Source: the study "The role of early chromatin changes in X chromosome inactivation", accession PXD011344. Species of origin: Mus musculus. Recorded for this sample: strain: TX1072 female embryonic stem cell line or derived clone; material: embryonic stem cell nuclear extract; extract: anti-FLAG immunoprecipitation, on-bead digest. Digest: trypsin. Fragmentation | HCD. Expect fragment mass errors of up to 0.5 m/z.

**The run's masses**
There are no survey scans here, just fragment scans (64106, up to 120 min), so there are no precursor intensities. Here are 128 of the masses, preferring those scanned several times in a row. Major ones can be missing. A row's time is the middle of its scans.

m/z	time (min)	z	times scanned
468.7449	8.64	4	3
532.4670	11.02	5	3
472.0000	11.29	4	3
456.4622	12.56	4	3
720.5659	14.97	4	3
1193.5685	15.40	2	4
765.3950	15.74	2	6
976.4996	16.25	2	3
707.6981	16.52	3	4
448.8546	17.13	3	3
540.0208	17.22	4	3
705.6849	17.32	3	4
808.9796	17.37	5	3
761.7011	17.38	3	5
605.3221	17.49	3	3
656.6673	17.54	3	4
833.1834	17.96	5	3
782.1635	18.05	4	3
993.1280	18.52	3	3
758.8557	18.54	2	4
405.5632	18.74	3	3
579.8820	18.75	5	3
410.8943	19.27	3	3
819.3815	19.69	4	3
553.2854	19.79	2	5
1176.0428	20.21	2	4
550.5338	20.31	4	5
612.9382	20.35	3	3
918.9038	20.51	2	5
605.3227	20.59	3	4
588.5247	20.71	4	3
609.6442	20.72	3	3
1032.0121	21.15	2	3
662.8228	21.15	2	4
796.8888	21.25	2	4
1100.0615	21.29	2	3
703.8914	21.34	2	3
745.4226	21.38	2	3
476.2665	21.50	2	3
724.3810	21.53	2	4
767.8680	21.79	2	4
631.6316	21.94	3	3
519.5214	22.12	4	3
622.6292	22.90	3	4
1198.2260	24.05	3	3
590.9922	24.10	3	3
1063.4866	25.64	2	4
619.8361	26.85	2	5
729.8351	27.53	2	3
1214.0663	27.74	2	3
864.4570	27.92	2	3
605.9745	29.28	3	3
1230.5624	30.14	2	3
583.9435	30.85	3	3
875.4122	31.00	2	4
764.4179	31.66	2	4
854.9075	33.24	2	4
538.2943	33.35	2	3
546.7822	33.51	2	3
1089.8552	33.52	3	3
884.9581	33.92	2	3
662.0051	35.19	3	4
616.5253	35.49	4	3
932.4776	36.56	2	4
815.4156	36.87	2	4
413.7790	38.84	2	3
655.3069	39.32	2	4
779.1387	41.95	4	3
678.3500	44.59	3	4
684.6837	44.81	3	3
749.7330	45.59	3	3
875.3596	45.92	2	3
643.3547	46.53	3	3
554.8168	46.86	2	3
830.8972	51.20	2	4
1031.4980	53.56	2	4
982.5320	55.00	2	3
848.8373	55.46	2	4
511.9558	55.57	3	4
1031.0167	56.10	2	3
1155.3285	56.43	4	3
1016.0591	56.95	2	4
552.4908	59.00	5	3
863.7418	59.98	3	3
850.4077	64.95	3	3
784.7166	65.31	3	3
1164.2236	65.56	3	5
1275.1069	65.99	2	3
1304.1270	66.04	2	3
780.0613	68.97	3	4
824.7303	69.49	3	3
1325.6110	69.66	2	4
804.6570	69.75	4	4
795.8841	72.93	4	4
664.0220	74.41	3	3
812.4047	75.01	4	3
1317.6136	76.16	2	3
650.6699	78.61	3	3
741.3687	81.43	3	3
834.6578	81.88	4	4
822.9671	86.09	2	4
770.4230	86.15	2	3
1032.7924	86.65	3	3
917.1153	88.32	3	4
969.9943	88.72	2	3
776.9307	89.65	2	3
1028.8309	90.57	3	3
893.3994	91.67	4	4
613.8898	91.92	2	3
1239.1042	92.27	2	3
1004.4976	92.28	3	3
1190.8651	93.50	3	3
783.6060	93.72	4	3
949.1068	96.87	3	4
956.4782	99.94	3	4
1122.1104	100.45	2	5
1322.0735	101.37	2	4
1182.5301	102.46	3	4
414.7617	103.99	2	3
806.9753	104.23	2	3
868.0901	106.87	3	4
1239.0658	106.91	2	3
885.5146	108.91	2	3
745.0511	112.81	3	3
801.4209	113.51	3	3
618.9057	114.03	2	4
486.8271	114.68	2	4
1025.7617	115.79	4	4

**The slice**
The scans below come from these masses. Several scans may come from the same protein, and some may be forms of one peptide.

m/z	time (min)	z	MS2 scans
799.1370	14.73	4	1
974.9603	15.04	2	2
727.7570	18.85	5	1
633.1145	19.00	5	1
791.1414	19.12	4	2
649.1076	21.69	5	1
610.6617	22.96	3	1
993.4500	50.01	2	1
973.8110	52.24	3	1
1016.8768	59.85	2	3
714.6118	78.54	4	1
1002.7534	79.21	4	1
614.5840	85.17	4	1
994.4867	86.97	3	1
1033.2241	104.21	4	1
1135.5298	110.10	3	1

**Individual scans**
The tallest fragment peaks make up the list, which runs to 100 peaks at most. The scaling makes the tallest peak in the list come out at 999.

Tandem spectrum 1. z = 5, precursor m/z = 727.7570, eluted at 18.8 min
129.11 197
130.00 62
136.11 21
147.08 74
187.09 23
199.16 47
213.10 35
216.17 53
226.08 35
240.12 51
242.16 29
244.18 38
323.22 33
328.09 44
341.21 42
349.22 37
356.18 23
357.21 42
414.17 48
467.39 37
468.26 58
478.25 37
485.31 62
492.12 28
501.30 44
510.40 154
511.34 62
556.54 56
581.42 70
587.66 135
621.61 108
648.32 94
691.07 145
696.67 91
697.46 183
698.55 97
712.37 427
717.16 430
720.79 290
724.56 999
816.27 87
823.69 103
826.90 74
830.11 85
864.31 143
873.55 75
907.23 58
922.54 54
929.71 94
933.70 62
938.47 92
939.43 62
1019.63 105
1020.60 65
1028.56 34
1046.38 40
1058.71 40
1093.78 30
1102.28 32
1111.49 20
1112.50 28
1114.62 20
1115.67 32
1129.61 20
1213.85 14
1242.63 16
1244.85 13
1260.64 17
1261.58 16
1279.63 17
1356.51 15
Peptide call: ESEKSLENETLNKEEDCHSPTSKPPKPDQPLK
Confidence in the match: 99%
Explained peaks: 147.08 -> y1, 357.21 -> y3, 485.31 -> y4, 697.46 -> y6, 349.22 -> y6++, 922.54 -> y8, 1019.63 -> y9, 510.40 -> y9++, 717.16 -> y13++, 587.66 -> y16+++, 1046.38 -> b9, 1260.64 -> b11, 816.27 -> b14++, 1102.28 -> b19++, 129.11 -> y1-H2O, 242.16 -> y2-H2O, 467.39 -> y4-H2O, 468.26 -> y4-NH3, 199.16 -> b2-H2O, 328.09 -> b3-H2O, 1028.56 -> b9-H2O, 830.11 -> b22+++ or y22+++, 929.71 -> b16-H2O++ or y17-NH3++, 938.47 -> b16++ or y17++, 724.56 -> precursor-H2O^5, 698.55 -> y6 13C, 1020.60 -> y9 13C, 1261.58 -> b11 13C

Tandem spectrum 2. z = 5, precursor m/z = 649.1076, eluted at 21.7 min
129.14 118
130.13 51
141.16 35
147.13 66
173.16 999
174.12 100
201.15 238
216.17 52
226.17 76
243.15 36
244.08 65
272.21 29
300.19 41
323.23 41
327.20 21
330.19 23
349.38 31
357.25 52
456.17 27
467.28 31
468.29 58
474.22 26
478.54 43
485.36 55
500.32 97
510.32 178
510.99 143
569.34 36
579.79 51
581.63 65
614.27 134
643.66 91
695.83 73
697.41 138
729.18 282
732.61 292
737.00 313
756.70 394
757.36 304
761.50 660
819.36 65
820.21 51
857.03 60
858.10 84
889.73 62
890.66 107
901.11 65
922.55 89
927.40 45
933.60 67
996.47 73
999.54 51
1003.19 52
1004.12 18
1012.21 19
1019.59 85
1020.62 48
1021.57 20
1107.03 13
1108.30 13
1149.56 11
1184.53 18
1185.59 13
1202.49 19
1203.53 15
Against scan 1, the neutral mass is about 393.25 Da lighter. The peaks in common include scan 1's y1, y3, y4, y6, y6++, y8, y9 and y9++.
Peptide call: SLENETLNKEEDCHSPTS(ph)KPPKPDQPLK
Confidence in the match: 50%
Close rivals: SLENETLNKEEDCHS(ph)PTSKPPKPDQPLK, 30%; SLENETLNKEEDCHSPT(ph)SKPPKPDQPLK, 10%
Explained peaks (first sequence): 147.13 -> y1, 357.25 -> y3, 485.36 -> y4, 697.41 -> y6, 349.38 -> y6++, 922.55 -> y8, 1019.59 -> y9, 510.32 -> y9++, 756.70 -> y13++, 614.27 -> y16+++, 890.66 -> y23+++, 201.15 -> b2, 330.19 -> b3, 643.66 -> b17+++, 129.14 -> y1-H2O, 467.28 -> y4-H2O, 468.29 -> y4-NH3, 858.10 -> y23-H3PO4+++, 173.16 -> a2, 1020.62 -> y9 13C

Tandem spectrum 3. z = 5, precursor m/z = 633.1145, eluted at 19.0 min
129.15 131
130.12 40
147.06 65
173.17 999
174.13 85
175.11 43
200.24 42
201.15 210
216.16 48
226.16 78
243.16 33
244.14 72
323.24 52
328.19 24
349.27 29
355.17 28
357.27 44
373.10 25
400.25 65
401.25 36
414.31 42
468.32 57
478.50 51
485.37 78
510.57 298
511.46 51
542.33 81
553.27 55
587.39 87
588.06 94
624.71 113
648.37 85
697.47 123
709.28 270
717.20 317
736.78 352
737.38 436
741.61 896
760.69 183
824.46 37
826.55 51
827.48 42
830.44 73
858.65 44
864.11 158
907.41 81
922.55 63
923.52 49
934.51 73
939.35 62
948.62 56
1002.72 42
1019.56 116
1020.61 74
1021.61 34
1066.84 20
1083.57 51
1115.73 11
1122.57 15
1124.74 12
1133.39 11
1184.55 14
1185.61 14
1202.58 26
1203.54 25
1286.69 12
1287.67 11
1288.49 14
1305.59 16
Relative to scan 1, this peptide measures about 473.21 Da lighter. The peaks in common include scan 1's y4, y6, y6++, y8, y9, y9++, y13++ and y16+++.
Peptide call: SLENETLNKEEDCHSPTSKPPKPDQPLK
Confidence in the match: 98%
Explained peaks: 147.06 -> y1, 357.27 -> y3, 485.37 -> y4, 697.47 -> y6, 349.27 -> y6++, 922.55 -> y8, 1019.56 -> y9, 510.57 -> y9++, 717.20 -> y13++, 760.69 -> y14++, 587.39 -> y16+++, 864.11 -> y23+++, 201.15 -> b2, 129.15 -> y1-H2O, 468.32 -> y4-NH3, 741.61 -> b20-H2O+++, 173.17 -> a2, 1020.61 -> y9 13C

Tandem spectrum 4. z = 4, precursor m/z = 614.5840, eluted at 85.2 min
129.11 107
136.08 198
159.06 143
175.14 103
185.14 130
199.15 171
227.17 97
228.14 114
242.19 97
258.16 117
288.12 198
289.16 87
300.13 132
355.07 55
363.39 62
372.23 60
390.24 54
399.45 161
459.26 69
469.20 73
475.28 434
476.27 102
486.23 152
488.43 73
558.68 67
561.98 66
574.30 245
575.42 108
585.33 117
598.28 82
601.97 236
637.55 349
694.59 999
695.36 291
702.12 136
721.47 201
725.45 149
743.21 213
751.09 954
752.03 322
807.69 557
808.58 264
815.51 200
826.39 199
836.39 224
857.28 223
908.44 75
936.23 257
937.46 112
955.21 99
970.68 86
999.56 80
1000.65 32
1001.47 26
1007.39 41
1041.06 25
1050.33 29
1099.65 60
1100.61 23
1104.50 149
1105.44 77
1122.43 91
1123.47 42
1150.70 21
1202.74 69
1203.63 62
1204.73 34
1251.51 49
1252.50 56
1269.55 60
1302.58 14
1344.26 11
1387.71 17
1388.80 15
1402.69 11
Peptide call: NGQWVGTVLLNACEIIERPSKK
Confidence in the match: 99%
Explained peaks: 459.26 -> y4, 970.68 -> y8, 1099.65 -> y9, 1202.74 -> y10, 601.97 -> y10++, 637.55 -> y11++, 1387.71 -> y12, 694.59 -> y12++, 751.09 -> y13++, 807.69 -> y14++, 936.23 -> y17++, 300.13 -> b3, 486.23 -> b4, 585.33 -> b5, 955.21 -> b9, 258.16 -> y2-NH3, 598.28 -> y5-NH3, 1050.33 -> b10-H2O, 743.21 -> b7 or b14++, 857.28 -> y7 or y15++, 159.06 -> W immonium, 1100.61 -> y9 13C, 1203.63 -> y10 13C, 1388.80 -> y12 13C

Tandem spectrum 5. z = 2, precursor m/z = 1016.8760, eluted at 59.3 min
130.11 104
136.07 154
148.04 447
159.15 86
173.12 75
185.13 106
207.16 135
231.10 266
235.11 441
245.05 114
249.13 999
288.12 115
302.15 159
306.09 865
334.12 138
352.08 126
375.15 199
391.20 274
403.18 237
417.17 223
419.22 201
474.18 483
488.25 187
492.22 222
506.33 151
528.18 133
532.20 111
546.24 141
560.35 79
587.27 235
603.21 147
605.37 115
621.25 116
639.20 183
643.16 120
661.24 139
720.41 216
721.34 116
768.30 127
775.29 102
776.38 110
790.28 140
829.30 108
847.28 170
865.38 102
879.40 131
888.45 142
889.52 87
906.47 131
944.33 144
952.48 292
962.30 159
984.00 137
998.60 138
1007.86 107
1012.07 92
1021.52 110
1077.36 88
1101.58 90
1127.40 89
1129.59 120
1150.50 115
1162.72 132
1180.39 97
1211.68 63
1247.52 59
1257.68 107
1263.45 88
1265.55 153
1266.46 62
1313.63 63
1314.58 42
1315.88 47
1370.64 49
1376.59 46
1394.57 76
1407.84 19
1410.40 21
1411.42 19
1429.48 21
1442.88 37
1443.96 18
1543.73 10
Peptide call: YAALSVDGEDEDEGDDCTE
Confidence in the match: 99%
Explained peaks: 148.04 -> y1, 249.13 -> y2, 352.08 -> y3, 639.20 -> y6, 768.30 -> y7, 1127.40 -> y10, 235.11 -> b2, 306.09 -> b3, 419.22 -> b4, 506.33 -> b5, 605.37 -> b6, 720.41 -> b7, 906.47 -> b9, 1021.52 -> b10, 1150.50 -> b11, 1265.55 -> b12, 1394.57 -> b13, 130.11 -> y1-H2O, 231.10 -> y2-H2O, 334.12 -> y3-H2O, 621.25 -> y6-H2O, 1410.40 -> y13-H2O, 288.12 -> b3-H2O, 488.25 -> b5-H2O, 587.27 -> b6-H2O, 888.45 -> b9-H2O, 1247.52 -> b12-H2O, 1376.59 -> b13-H2O, 207.16 -> a2, 391.20 -> a4, 1007.86 -> precursor-H2O++, 721.34 -> b7 13C, 889.52 -> b9-H2O 13C, 1266.46 -> b12 13C, 1411.42 -> y13-H2O 13C

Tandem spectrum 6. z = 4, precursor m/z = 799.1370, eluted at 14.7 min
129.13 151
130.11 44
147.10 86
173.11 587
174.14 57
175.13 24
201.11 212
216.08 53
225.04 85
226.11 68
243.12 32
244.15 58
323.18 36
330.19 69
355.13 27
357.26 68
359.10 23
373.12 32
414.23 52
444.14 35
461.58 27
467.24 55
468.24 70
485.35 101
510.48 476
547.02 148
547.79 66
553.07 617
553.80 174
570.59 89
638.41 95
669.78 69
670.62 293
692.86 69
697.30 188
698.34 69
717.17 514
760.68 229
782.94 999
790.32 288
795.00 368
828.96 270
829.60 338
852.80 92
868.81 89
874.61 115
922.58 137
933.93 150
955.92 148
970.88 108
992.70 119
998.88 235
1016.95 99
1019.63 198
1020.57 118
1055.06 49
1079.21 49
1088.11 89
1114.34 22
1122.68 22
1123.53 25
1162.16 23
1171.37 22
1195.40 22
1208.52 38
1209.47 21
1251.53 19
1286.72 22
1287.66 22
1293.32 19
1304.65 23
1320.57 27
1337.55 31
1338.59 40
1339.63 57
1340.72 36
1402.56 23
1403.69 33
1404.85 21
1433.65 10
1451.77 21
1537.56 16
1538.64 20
Relative to scan 3, the neutral mass is about 31.98 Da heavier. Recurring here: that scan's y3, y4, y6, y8, y9, y9++, y13++ and y14++. Shifted by that mass, divided by the ion's charge: that scan's y23+++ to 874.61.
Peptide call: SLENETLNKEEDC(diox)HSPTSKPPKPDQPLK
Confidence in the match: 85%
Close rivals: another sequence or form, 15%
Explained peaks: 147.10 -> y1, 357.26 -> y3, 485.35 -> y4, 697.30 -> y6, 922.58 -> y8, 1019.63 -> y9, 510.48 -> y9++, 717.17 -> y13++, 760.68 -> y14++, 553.07 -> y15+++, 874.61 -> y23+++, 955.92 -> y25+++, 998.88 -> y26+++, 201.11 -> b2, 330.19 -> b3, 444.14 -> b4, 1287.66 -> b11, 1402.56 -> b12, 1537.56 -> b13, 1088.11 -> b19++, 790.32 -> b21+++, 129.13 -> y1-H2O, 467.24 -> y4-H2O, 468.24 -> y4-NH3, 992.70 -> y26-H2O+++, 173.11 -> a2, 828.96 -> y15++ or b14-H2O++, 795.00 -> precursor-H2O++++, 698.34 -> y6 13C, 1020.57 -> y9 13C

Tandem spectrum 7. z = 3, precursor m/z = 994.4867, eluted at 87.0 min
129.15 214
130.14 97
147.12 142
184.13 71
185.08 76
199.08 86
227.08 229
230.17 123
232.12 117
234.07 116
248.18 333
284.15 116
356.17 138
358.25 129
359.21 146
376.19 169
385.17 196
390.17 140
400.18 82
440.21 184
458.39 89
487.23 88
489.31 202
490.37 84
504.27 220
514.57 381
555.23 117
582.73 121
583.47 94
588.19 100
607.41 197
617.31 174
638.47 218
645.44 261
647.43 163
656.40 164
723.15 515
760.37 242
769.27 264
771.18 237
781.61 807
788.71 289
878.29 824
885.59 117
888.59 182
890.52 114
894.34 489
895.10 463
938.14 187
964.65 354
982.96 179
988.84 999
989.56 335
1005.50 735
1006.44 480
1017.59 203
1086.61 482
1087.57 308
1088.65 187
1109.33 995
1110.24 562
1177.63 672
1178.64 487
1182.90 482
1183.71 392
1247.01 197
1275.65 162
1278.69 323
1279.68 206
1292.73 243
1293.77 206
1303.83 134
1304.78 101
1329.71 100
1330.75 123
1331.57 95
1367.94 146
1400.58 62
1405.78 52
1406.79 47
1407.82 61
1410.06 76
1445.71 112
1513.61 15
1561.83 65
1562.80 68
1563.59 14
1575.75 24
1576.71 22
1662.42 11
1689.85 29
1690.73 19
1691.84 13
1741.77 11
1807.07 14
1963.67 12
Peptide call: FSDTRPWDPLN(deam)DMIQFEKDGVIQTK
Confidence in the match: 85%
Close rivals: FSDTRPWDPLNDMIQ(deam)FEKDGVIQTK, 5%
Explained peaks (first sequence): 147.12 -> y1, 248.18 -> y2, 376.19 -> y3, 489.31 -> y4, 588.19 -> y5, 645.44 -> y6, 760.37 -> y7, 888.59 -> y8, 1017.59 -> y9, 1292.73 -> y11, 1405.78 -> y12, 769.27 -> y13++, 878.29 -> y22+++, 607.41 -> b5, 890.52 -> b7, 1005.50 -> b8, 1330.75 -> b11, 1445.71 -> b12, 723.15 -> b12++, 788.71 -> b13++, 1689.85 -> b14, 982.96 -> b16++, 1247.01 -> b21++, 1303.83 -> b22++, 1367.94 -> b23++, 129.15 -> y1-H2O, 230.17 -> y2-H2O, 358.25 -> y3-H2O, 359.21 -> y3-NH3, 1275.65 -> y11-NH3, 490.37 -> y4 13C, 1006.44 -> b8 13C, 1293.77 -> y11 13C, 1331.57 -> b11 13C, 1406.79 -> y12 13C, 1690.73 -> b14 13C

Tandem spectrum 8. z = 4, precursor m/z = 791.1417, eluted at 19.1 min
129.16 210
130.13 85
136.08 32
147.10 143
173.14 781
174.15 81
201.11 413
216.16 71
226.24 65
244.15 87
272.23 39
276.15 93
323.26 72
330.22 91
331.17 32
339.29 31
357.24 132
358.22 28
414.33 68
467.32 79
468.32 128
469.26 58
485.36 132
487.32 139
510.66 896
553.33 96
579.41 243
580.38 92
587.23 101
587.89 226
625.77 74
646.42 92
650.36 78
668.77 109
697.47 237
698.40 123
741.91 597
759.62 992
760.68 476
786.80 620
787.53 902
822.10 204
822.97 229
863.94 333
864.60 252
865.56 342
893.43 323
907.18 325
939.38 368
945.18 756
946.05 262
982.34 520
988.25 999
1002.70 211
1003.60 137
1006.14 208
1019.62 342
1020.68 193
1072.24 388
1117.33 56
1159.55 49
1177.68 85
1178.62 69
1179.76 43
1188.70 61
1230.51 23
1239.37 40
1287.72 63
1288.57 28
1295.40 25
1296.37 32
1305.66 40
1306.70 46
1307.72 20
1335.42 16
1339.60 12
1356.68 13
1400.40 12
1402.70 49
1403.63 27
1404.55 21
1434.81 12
The same neutral mass as scan 3, in a different charge state and at about the same time. The peaks in common include that scan's b2, y1, y3, y4, y6, y9, y9++ and y23+++.
Peptide call: SLENETLNKEEDCHSPTSKPPKPDQPLK
Confidence in the match: 99%
Explained peaks: 147.10 -> y1, 357.24 -> y3, 485.36 -> y4, 697.47 -> y6, 1019.62 -> y9, 510.66 -> y9++, 553.33 -> y15+++, 625.77 -> y17+++, 1295.40 -> y23++, 863.94 -> y23+++, 907.18 -> y24+++, 945.18 -> y25+++, 988.25 -> y26+++, 201.11 -> b2, 330.22 -> b3, 787.53 -> b7, 1287.72 -> b11, 1402.70 -> b12, 822.10 -> b14++, 865.56 -> b15++, 1072.24 -> b19++, 893.43 -> b24+++, 1006.14 -> b27+++, 129.16 -> y1-H2O, 339.29 -> y3-H2O, 467.32 -> y4-H2O, 468.32 -> y4-NH3, 173.14 -> a2, 646.42 -> a6, 668.77 -> y18+++ or y12++, 1002.70 -> y18++ or y9-NH3, 786.80 -> precursor-H2O++++, 358.22 -> y3 13C, 698.40 -> y6 13C, 1020.68 -> y9 13C, 1288.57 -> b11 13C, 1403.63 -> b12 13C

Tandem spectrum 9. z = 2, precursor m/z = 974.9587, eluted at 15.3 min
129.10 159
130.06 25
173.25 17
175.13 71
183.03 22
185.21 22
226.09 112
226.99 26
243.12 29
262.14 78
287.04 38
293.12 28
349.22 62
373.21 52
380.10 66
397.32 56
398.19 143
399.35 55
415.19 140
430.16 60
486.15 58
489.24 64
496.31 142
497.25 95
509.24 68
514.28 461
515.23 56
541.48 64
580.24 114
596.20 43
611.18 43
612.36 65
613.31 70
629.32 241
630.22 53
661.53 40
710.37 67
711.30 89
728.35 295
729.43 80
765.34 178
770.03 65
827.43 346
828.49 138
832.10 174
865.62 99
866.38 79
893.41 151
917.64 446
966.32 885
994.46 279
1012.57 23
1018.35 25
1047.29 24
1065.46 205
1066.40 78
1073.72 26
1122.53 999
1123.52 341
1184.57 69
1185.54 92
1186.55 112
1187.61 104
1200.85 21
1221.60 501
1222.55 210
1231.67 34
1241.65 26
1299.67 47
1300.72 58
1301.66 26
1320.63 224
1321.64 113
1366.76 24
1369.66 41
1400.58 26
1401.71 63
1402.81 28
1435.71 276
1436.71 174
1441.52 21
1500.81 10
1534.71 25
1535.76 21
Peptide call: DGNKVDVVGATQGQAGSCSR
Confidence in the match: 99%
Explained peaks: 175.13 -> y1, 262.14 -> y2, 509.24 -> y5, 580.24 -> y6, 765.34 -> y8, 893.41 -> y9, 994.46 -> y10, 1065.46 -> y11, 1122.53 -> y12, 1221.60 -> y13, 1320.63 -> y14, 1435.71 -> y15, 1534.71 -> y16, 832.10 -> y17++, 917.64 -> y19++, 173.25 -> b2, 287.04 -> b3, 415.19 -> b4, 514.28 -> b5, 629.32 -> b6, 728.35 -> b7, 827.43 -> b8, 1184.57 -> b12, 1241.65 -> b13, 1369.66 -> b14, 397.32 -> b4-H2O, 398.19 -> b4-NH3, 496.31 -> b5-H2O, 612.36 -> b6-NH3, 710.37 -> b7-H2O, 711.30 -> b7-NH3, 966.32 -> precursor-H2O++, 515.23 -> b5 13C, 630.22 -> b6 13C, 729.43 -> b7 13C, 828.49 -> b8 13C, 1066.40 -> y11 13C, 1123.52 -> y12 13C, 1222.55 -> y13 13C, 1321.64 -> y14 13C, 1436.71 -> y15 13C, 1535.76 -> y16 13C

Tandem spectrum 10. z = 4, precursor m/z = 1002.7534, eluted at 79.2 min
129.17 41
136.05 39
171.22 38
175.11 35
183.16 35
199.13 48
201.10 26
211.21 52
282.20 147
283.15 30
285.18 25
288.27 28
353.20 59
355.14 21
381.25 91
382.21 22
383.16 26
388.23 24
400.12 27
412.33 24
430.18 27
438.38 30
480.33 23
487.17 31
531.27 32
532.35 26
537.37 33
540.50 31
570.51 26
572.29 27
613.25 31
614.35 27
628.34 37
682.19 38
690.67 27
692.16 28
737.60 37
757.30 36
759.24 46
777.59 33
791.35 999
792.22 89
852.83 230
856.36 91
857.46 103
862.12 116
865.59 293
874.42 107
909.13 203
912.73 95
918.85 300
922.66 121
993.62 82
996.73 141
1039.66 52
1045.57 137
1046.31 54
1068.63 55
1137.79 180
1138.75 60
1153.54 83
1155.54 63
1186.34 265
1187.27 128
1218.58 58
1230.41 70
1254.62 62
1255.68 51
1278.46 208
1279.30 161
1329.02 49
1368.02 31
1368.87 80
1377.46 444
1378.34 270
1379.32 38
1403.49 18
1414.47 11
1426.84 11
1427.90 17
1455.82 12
Peptide call: ENSGSGSVGVPIAVPTPSPPSVFPGHPVQFYSMNRPASR isolated at M+1
Confidence in the match: 75%
Close rivals: ENSGSGSVGVPIAVPTPSPPSVFPGHPVQ(deam)FYSMNRPASR, 10%; another sequence or form, 15%
Explained peaks (first sequence): 175.11 -> y1, 430.18 -> y4, 1455.82 -> y12, 922.66 -> y16++, 1137.79 -> y20++, 1186.34 -> y21++, 791.35 -> y21+++, 852.83 -> y23+++, 1377.46 -> y25++, 918.85 -> y25+++, 388.23 -> b4, 874.42 -> b10, 1155.54 -> b13, 1254.62 -> b14, 412.33 -> y4-H2O, 1153.54 -> y33-H2O+++, 757.30 -> b9-H2O, 856.36 -> b10-H2O, 857.46 -> b10-NH3, 1045.57 -> y18++ or y29+++, 1278.46 -> y23++ or b38+++, 136.05 -> Y immonium, 1255.68 -> b14 13C

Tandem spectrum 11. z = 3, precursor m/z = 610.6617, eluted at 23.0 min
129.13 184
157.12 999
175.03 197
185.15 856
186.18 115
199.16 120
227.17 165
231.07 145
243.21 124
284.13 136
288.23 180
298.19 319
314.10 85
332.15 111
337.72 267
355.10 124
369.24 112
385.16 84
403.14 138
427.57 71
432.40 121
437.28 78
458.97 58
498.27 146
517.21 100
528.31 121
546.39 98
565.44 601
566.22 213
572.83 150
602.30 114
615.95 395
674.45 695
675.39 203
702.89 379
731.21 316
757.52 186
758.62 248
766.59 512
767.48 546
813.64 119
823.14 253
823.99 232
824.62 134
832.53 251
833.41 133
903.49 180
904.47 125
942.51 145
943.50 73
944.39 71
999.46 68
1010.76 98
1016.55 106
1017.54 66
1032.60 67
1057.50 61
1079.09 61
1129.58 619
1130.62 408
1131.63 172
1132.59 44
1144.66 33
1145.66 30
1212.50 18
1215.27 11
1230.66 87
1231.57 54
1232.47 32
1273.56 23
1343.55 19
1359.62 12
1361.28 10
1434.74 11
Peptide call: ALLATETPEASAPGTSGKK isolated at M+1
Confidence in the match: 90%
Close rivals: KQISKDLALGTDAEGQR, 5%
Explained peaks (first sequence): 332.15 -> y3, 674.45 -> y7, 337.72 -> y7++, 832.53 -> y9, 903.49 -> y10, 1032.60 -> y11, 517.21 -> y11++, 1129.58 -> y12, 565.44 -> y12++, 1230.66 -> y13, 615.95 -> y13++, 1359.62 -> y14, 731.21 -> y15++, 766.59 -> y16++, 823.14 -> y17++, 185.15 -> b2, 298.19 -> b3, 369.24 -> b4, 129.13 -> y1-H2O, 757.52 -> y16-H2O++, 157.12 -> a2, 675.39 -> y7 13C, 833.41 -> y9 13C, 904.47 -> y10 13C, 1130.62 -> y12 13C, 1231.57 -> y13 13C

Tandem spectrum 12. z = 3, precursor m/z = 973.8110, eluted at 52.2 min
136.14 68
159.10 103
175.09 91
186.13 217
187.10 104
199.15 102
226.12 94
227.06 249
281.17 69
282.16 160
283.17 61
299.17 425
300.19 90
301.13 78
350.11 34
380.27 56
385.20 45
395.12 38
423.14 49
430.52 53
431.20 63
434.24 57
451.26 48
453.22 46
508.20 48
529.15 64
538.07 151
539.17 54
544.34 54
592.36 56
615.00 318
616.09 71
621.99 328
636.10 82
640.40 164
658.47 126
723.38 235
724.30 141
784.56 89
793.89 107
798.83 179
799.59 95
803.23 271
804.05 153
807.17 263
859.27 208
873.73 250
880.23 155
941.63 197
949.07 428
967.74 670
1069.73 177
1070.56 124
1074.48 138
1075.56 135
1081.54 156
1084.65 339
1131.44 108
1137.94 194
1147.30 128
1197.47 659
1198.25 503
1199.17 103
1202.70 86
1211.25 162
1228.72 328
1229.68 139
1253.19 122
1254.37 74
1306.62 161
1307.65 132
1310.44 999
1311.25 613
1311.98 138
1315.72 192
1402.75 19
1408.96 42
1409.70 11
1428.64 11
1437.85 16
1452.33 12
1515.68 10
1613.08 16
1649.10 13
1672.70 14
Peptide call: DANPTPTRDLPQ(deam)PSLSPASLHSQGFER
Confidence in the match: 90%
Explained peaks: 175.09 -> y1, 451.26 -> y3, 226.12 -> y3++, 508.20 -> y4, 723.38 -> y6, 1131.44 -> y10, 1228.72 -> y11, 615.00 -> y11++, 1315.72 -> y12, 658.47 -> y12++, 1428.64 -> y13, 1515.68 -> y14, 807.17 -> y15++, 1211.25 -> y22++, 1310.44 -> y24++, 1081.54 -> b10, 803.23 -> b15++, 434.24 -> y3-NH3, 380.27 -> b4-H2O, 793.89 -> b15-H2O++, 159.10 -> a2, 724.30 -> y6 13C, 1229.68 -> y11 13C

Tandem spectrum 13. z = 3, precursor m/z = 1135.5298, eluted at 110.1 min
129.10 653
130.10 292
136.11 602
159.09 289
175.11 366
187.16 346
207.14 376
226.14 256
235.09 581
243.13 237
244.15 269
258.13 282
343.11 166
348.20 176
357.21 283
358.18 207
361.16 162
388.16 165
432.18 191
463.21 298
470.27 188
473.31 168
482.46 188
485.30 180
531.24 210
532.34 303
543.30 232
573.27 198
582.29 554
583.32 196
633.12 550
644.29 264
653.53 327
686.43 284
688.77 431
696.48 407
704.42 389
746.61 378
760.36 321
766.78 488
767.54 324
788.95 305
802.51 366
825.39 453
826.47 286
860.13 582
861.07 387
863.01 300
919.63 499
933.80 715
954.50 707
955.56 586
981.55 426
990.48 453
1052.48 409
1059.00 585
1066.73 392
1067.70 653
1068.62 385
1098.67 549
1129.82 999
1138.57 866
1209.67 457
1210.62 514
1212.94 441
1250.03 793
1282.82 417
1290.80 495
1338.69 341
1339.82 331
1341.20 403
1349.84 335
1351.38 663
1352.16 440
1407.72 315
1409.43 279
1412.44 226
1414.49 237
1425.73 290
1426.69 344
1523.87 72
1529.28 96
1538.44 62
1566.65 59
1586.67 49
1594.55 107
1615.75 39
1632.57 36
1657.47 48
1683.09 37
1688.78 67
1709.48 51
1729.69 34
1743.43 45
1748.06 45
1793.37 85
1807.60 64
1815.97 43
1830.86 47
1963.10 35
Peptide call: none found

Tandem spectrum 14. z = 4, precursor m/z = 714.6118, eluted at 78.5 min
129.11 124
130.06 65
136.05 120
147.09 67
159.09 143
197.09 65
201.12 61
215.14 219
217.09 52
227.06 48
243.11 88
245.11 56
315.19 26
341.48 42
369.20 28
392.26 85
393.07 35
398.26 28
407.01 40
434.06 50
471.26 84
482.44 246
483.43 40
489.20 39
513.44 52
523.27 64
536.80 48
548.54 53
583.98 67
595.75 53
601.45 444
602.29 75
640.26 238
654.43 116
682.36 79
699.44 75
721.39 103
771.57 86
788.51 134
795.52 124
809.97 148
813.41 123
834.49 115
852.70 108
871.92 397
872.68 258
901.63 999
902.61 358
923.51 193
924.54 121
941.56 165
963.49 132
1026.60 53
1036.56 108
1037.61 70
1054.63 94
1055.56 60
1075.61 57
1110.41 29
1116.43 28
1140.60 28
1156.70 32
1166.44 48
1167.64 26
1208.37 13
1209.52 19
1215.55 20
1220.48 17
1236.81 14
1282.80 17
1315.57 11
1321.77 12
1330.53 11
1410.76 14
Peptide call: ELWDRLQIPEEEREPVEAIMTGSK
Confidence in the match: 99%
Explained peaks: 147.09 -> y1, 392.26 -> y4, 523.27 -> y5, 788.51 -> y14++, 901.63 -> y16++, 601.45 -> y16+++, 1156.70 -> y20++, 771.57 -> y20+++, 809.97 -> y21+++, 871.92 -> y22+++, 243.11 -> b2, 813.41 -> b6, 941.56 -> b7, 471.26 -> b7++, 1054.63 -> b8, 129.11 -> y1-H2O, 217.09 -> y2-NH3, 682.36 -> b5-H2O, 795.52 -> b6-H2O, 923.51 -> b7-H2O, 1036.56 -> b8-H2O, 215.14 -> a2, 1026.60 -> a8, 159.09 -> W immonium, 1055.56 -> b8 13C

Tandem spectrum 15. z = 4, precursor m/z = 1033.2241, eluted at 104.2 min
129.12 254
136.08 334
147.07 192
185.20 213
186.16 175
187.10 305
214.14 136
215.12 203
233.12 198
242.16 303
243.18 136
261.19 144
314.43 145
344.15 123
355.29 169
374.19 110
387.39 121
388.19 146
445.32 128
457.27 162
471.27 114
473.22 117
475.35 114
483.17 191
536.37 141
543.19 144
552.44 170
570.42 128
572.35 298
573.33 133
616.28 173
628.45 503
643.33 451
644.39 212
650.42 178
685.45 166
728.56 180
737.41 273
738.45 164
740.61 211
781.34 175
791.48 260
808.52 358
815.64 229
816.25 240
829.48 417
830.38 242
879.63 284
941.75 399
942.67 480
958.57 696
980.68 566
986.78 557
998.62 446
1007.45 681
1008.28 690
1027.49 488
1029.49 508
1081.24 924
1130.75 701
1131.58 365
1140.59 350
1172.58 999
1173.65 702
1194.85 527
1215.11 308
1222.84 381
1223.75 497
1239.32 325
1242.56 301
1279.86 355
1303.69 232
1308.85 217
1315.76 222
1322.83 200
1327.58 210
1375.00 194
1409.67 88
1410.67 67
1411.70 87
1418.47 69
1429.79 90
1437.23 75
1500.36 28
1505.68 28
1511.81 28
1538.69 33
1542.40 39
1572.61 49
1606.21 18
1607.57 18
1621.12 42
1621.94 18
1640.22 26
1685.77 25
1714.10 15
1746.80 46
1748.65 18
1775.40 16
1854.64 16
Peptide call: DQGSRHDSEQDNSDNNTIFVQGLGENVTIESVADYFK isolated at M+1
Confidence in the match: 90%
Explained peaks: 147.07 -> y1, 457.27 -> y3, 572.35 -> y4, 643.33 -> y5, 829.48 -> y7, 958.57 -> y8, 536.37 -> y9++, 1172.58 -> y10, 1222.84 -> y22++, 388.19 -> b4, 1140.59 -> b10, 628.45 -> b11++, 685.45 -> b12++, 1685.77 -> b15, 1007.45 -> b18++, 1081.24 -> b19++, 1130.75 -> b20++, 1194.85 -> b21++, 1429.79 -> b26++, 986.78 -> b27+++, 129.12 -> y1-H2O, 998.62 -> b18-H2O++, 1279.86 -> y23++ or b23++, 136.08 -> Y immonium, 573.33 -> y4 13C, 644.39 -> y5 13C, 830.38 -> y7 13C, 1173.65 -> y10 13C

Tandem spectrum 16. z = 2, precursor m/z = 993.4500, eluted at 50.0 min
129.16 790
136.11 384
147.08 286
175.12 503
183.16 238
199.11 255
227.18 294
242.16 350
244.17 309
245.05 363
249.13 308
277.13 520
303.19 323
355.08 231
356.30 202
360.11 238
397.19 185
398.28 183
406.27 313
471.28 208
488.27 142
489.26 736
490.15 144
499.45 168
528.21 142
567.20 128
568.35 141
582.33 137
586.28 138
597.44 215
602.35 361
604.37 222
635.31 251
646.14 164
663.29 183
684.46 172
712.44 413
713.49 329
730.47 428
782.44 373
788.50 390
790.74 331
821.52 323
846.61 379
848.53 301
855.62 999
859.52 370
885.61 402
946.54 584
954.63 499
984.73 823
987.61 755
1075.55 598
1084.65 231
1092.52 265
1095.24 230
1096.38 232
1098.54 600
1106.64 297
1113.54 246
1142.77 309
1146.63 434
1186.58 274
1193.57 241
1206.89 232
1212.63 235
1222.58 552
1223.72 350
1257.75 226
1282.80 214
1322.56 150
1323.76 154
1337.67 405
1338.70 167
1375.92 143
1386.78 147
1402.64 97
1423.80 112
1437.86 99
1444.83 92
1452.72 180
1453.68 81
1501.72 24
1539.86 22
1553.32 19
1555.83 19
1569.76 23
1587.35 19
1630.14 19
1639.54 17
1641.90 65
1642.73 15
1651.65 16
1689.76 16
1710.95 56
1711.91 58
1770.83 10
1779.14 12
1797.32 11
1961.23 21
Peptide call: FEEQDDFESEKLWQR
Confidence in the match: 99%
Explained peaks: 175.12 -> y1, 303.19 -> y2, 489.26 -> y3, 602.35 -> y4, 730.47 -> y5, 859.52 -> y6, 946.54 -> y7, 1075.55 -> y8, 1222.58 -> y9, 1337.67 -> y10, 1452.72 -> y11, 790.74 -> y12++, 855.62 -> y13++, 277.13 -> b2, 406.27 -> b3, 471.28 -> y3-H2O, 712.44 -> y5-H2O, 249.13 -> a2, 984.73 -> precursor-H2O++, 490.15 -> y3 13C, 1223.72 -> y9 13C, 1338.70 -> y10 13C, 1453.68 -> y11 13C

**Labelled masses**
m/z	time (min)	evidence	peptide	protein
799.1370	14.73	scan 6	SLENETLNKEEDC(diox)HSPTSKPPKPDQPLK	Eif4b
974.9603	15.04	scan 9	DGNKVDVVGATQGQAGSCSR	Eif4b
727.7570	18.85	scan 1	ESEKSLENETLNKEEDCHSPTSKPPKPDQPLK	Eif4b
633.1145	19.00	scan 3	SLENETLNKEEDCHSPTSKPPKPDQPLK	Eif4b
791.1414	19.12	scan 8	SLENETLNKEEDCHSPTSKPPKPDQPLK	Eif4b
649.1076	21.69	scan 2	SLENETLNKEEDCHSPTS(ph)KPPKPDQPLK (site uncertain)	Eif4b
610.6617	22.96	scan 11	ALLATETPEASAPGTSGKK isolated at M+1	Rsl1d1
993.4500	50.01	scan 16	FEEQDDFESEKLWQR	Osbpl8
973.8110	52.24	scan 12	DANPTPTRDLPQ(deam)PSLSPASLHSQGFER	Osbpl8
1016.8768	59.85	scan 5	YAALSVDGEDEDEGDDCTE	Eif4b
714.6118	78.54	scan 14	ELWDRLQIPEEEREPVEAIMTGSK	Prc1
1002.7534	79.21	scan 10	ENSGSGSVGVPIAVPTPSPPSVFPGHPVQFYSMNRPASR isolated at M+1 (uncertain)	Abi2
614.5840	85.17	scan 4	NGQWVGTVLLNACEIIERPSKK	Osbpl8
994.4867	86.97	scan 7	FSDTRPWDPLN(deam)DMIQFEKDGVIQTK (site uncertain)	Osbpl8
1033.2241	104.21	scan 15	DQGSRHDSEQDNSDNNTIFVQGLGENVTIESVADYFK isolated at M+1	Fus
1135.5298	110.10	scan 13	no label	-

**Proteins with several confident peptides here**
- Scans 1, 2, 3, 5, 6, 8 and 9: 4 peptides of Eukaryotic translation initiation factor 4B (Eif4b, Q8BGD9). These scans cover residues 441-472, 526-545 and 593-611 of its 611 residues.
- Scans 4, 7, 12 and 16: 4 peptides of Oxysterol-binding protein-related protein 8 (Osbpl8, B9EJ86). These scans cover residues 50-76, 184-205, 675-689 and 745-769 of its 889 residues.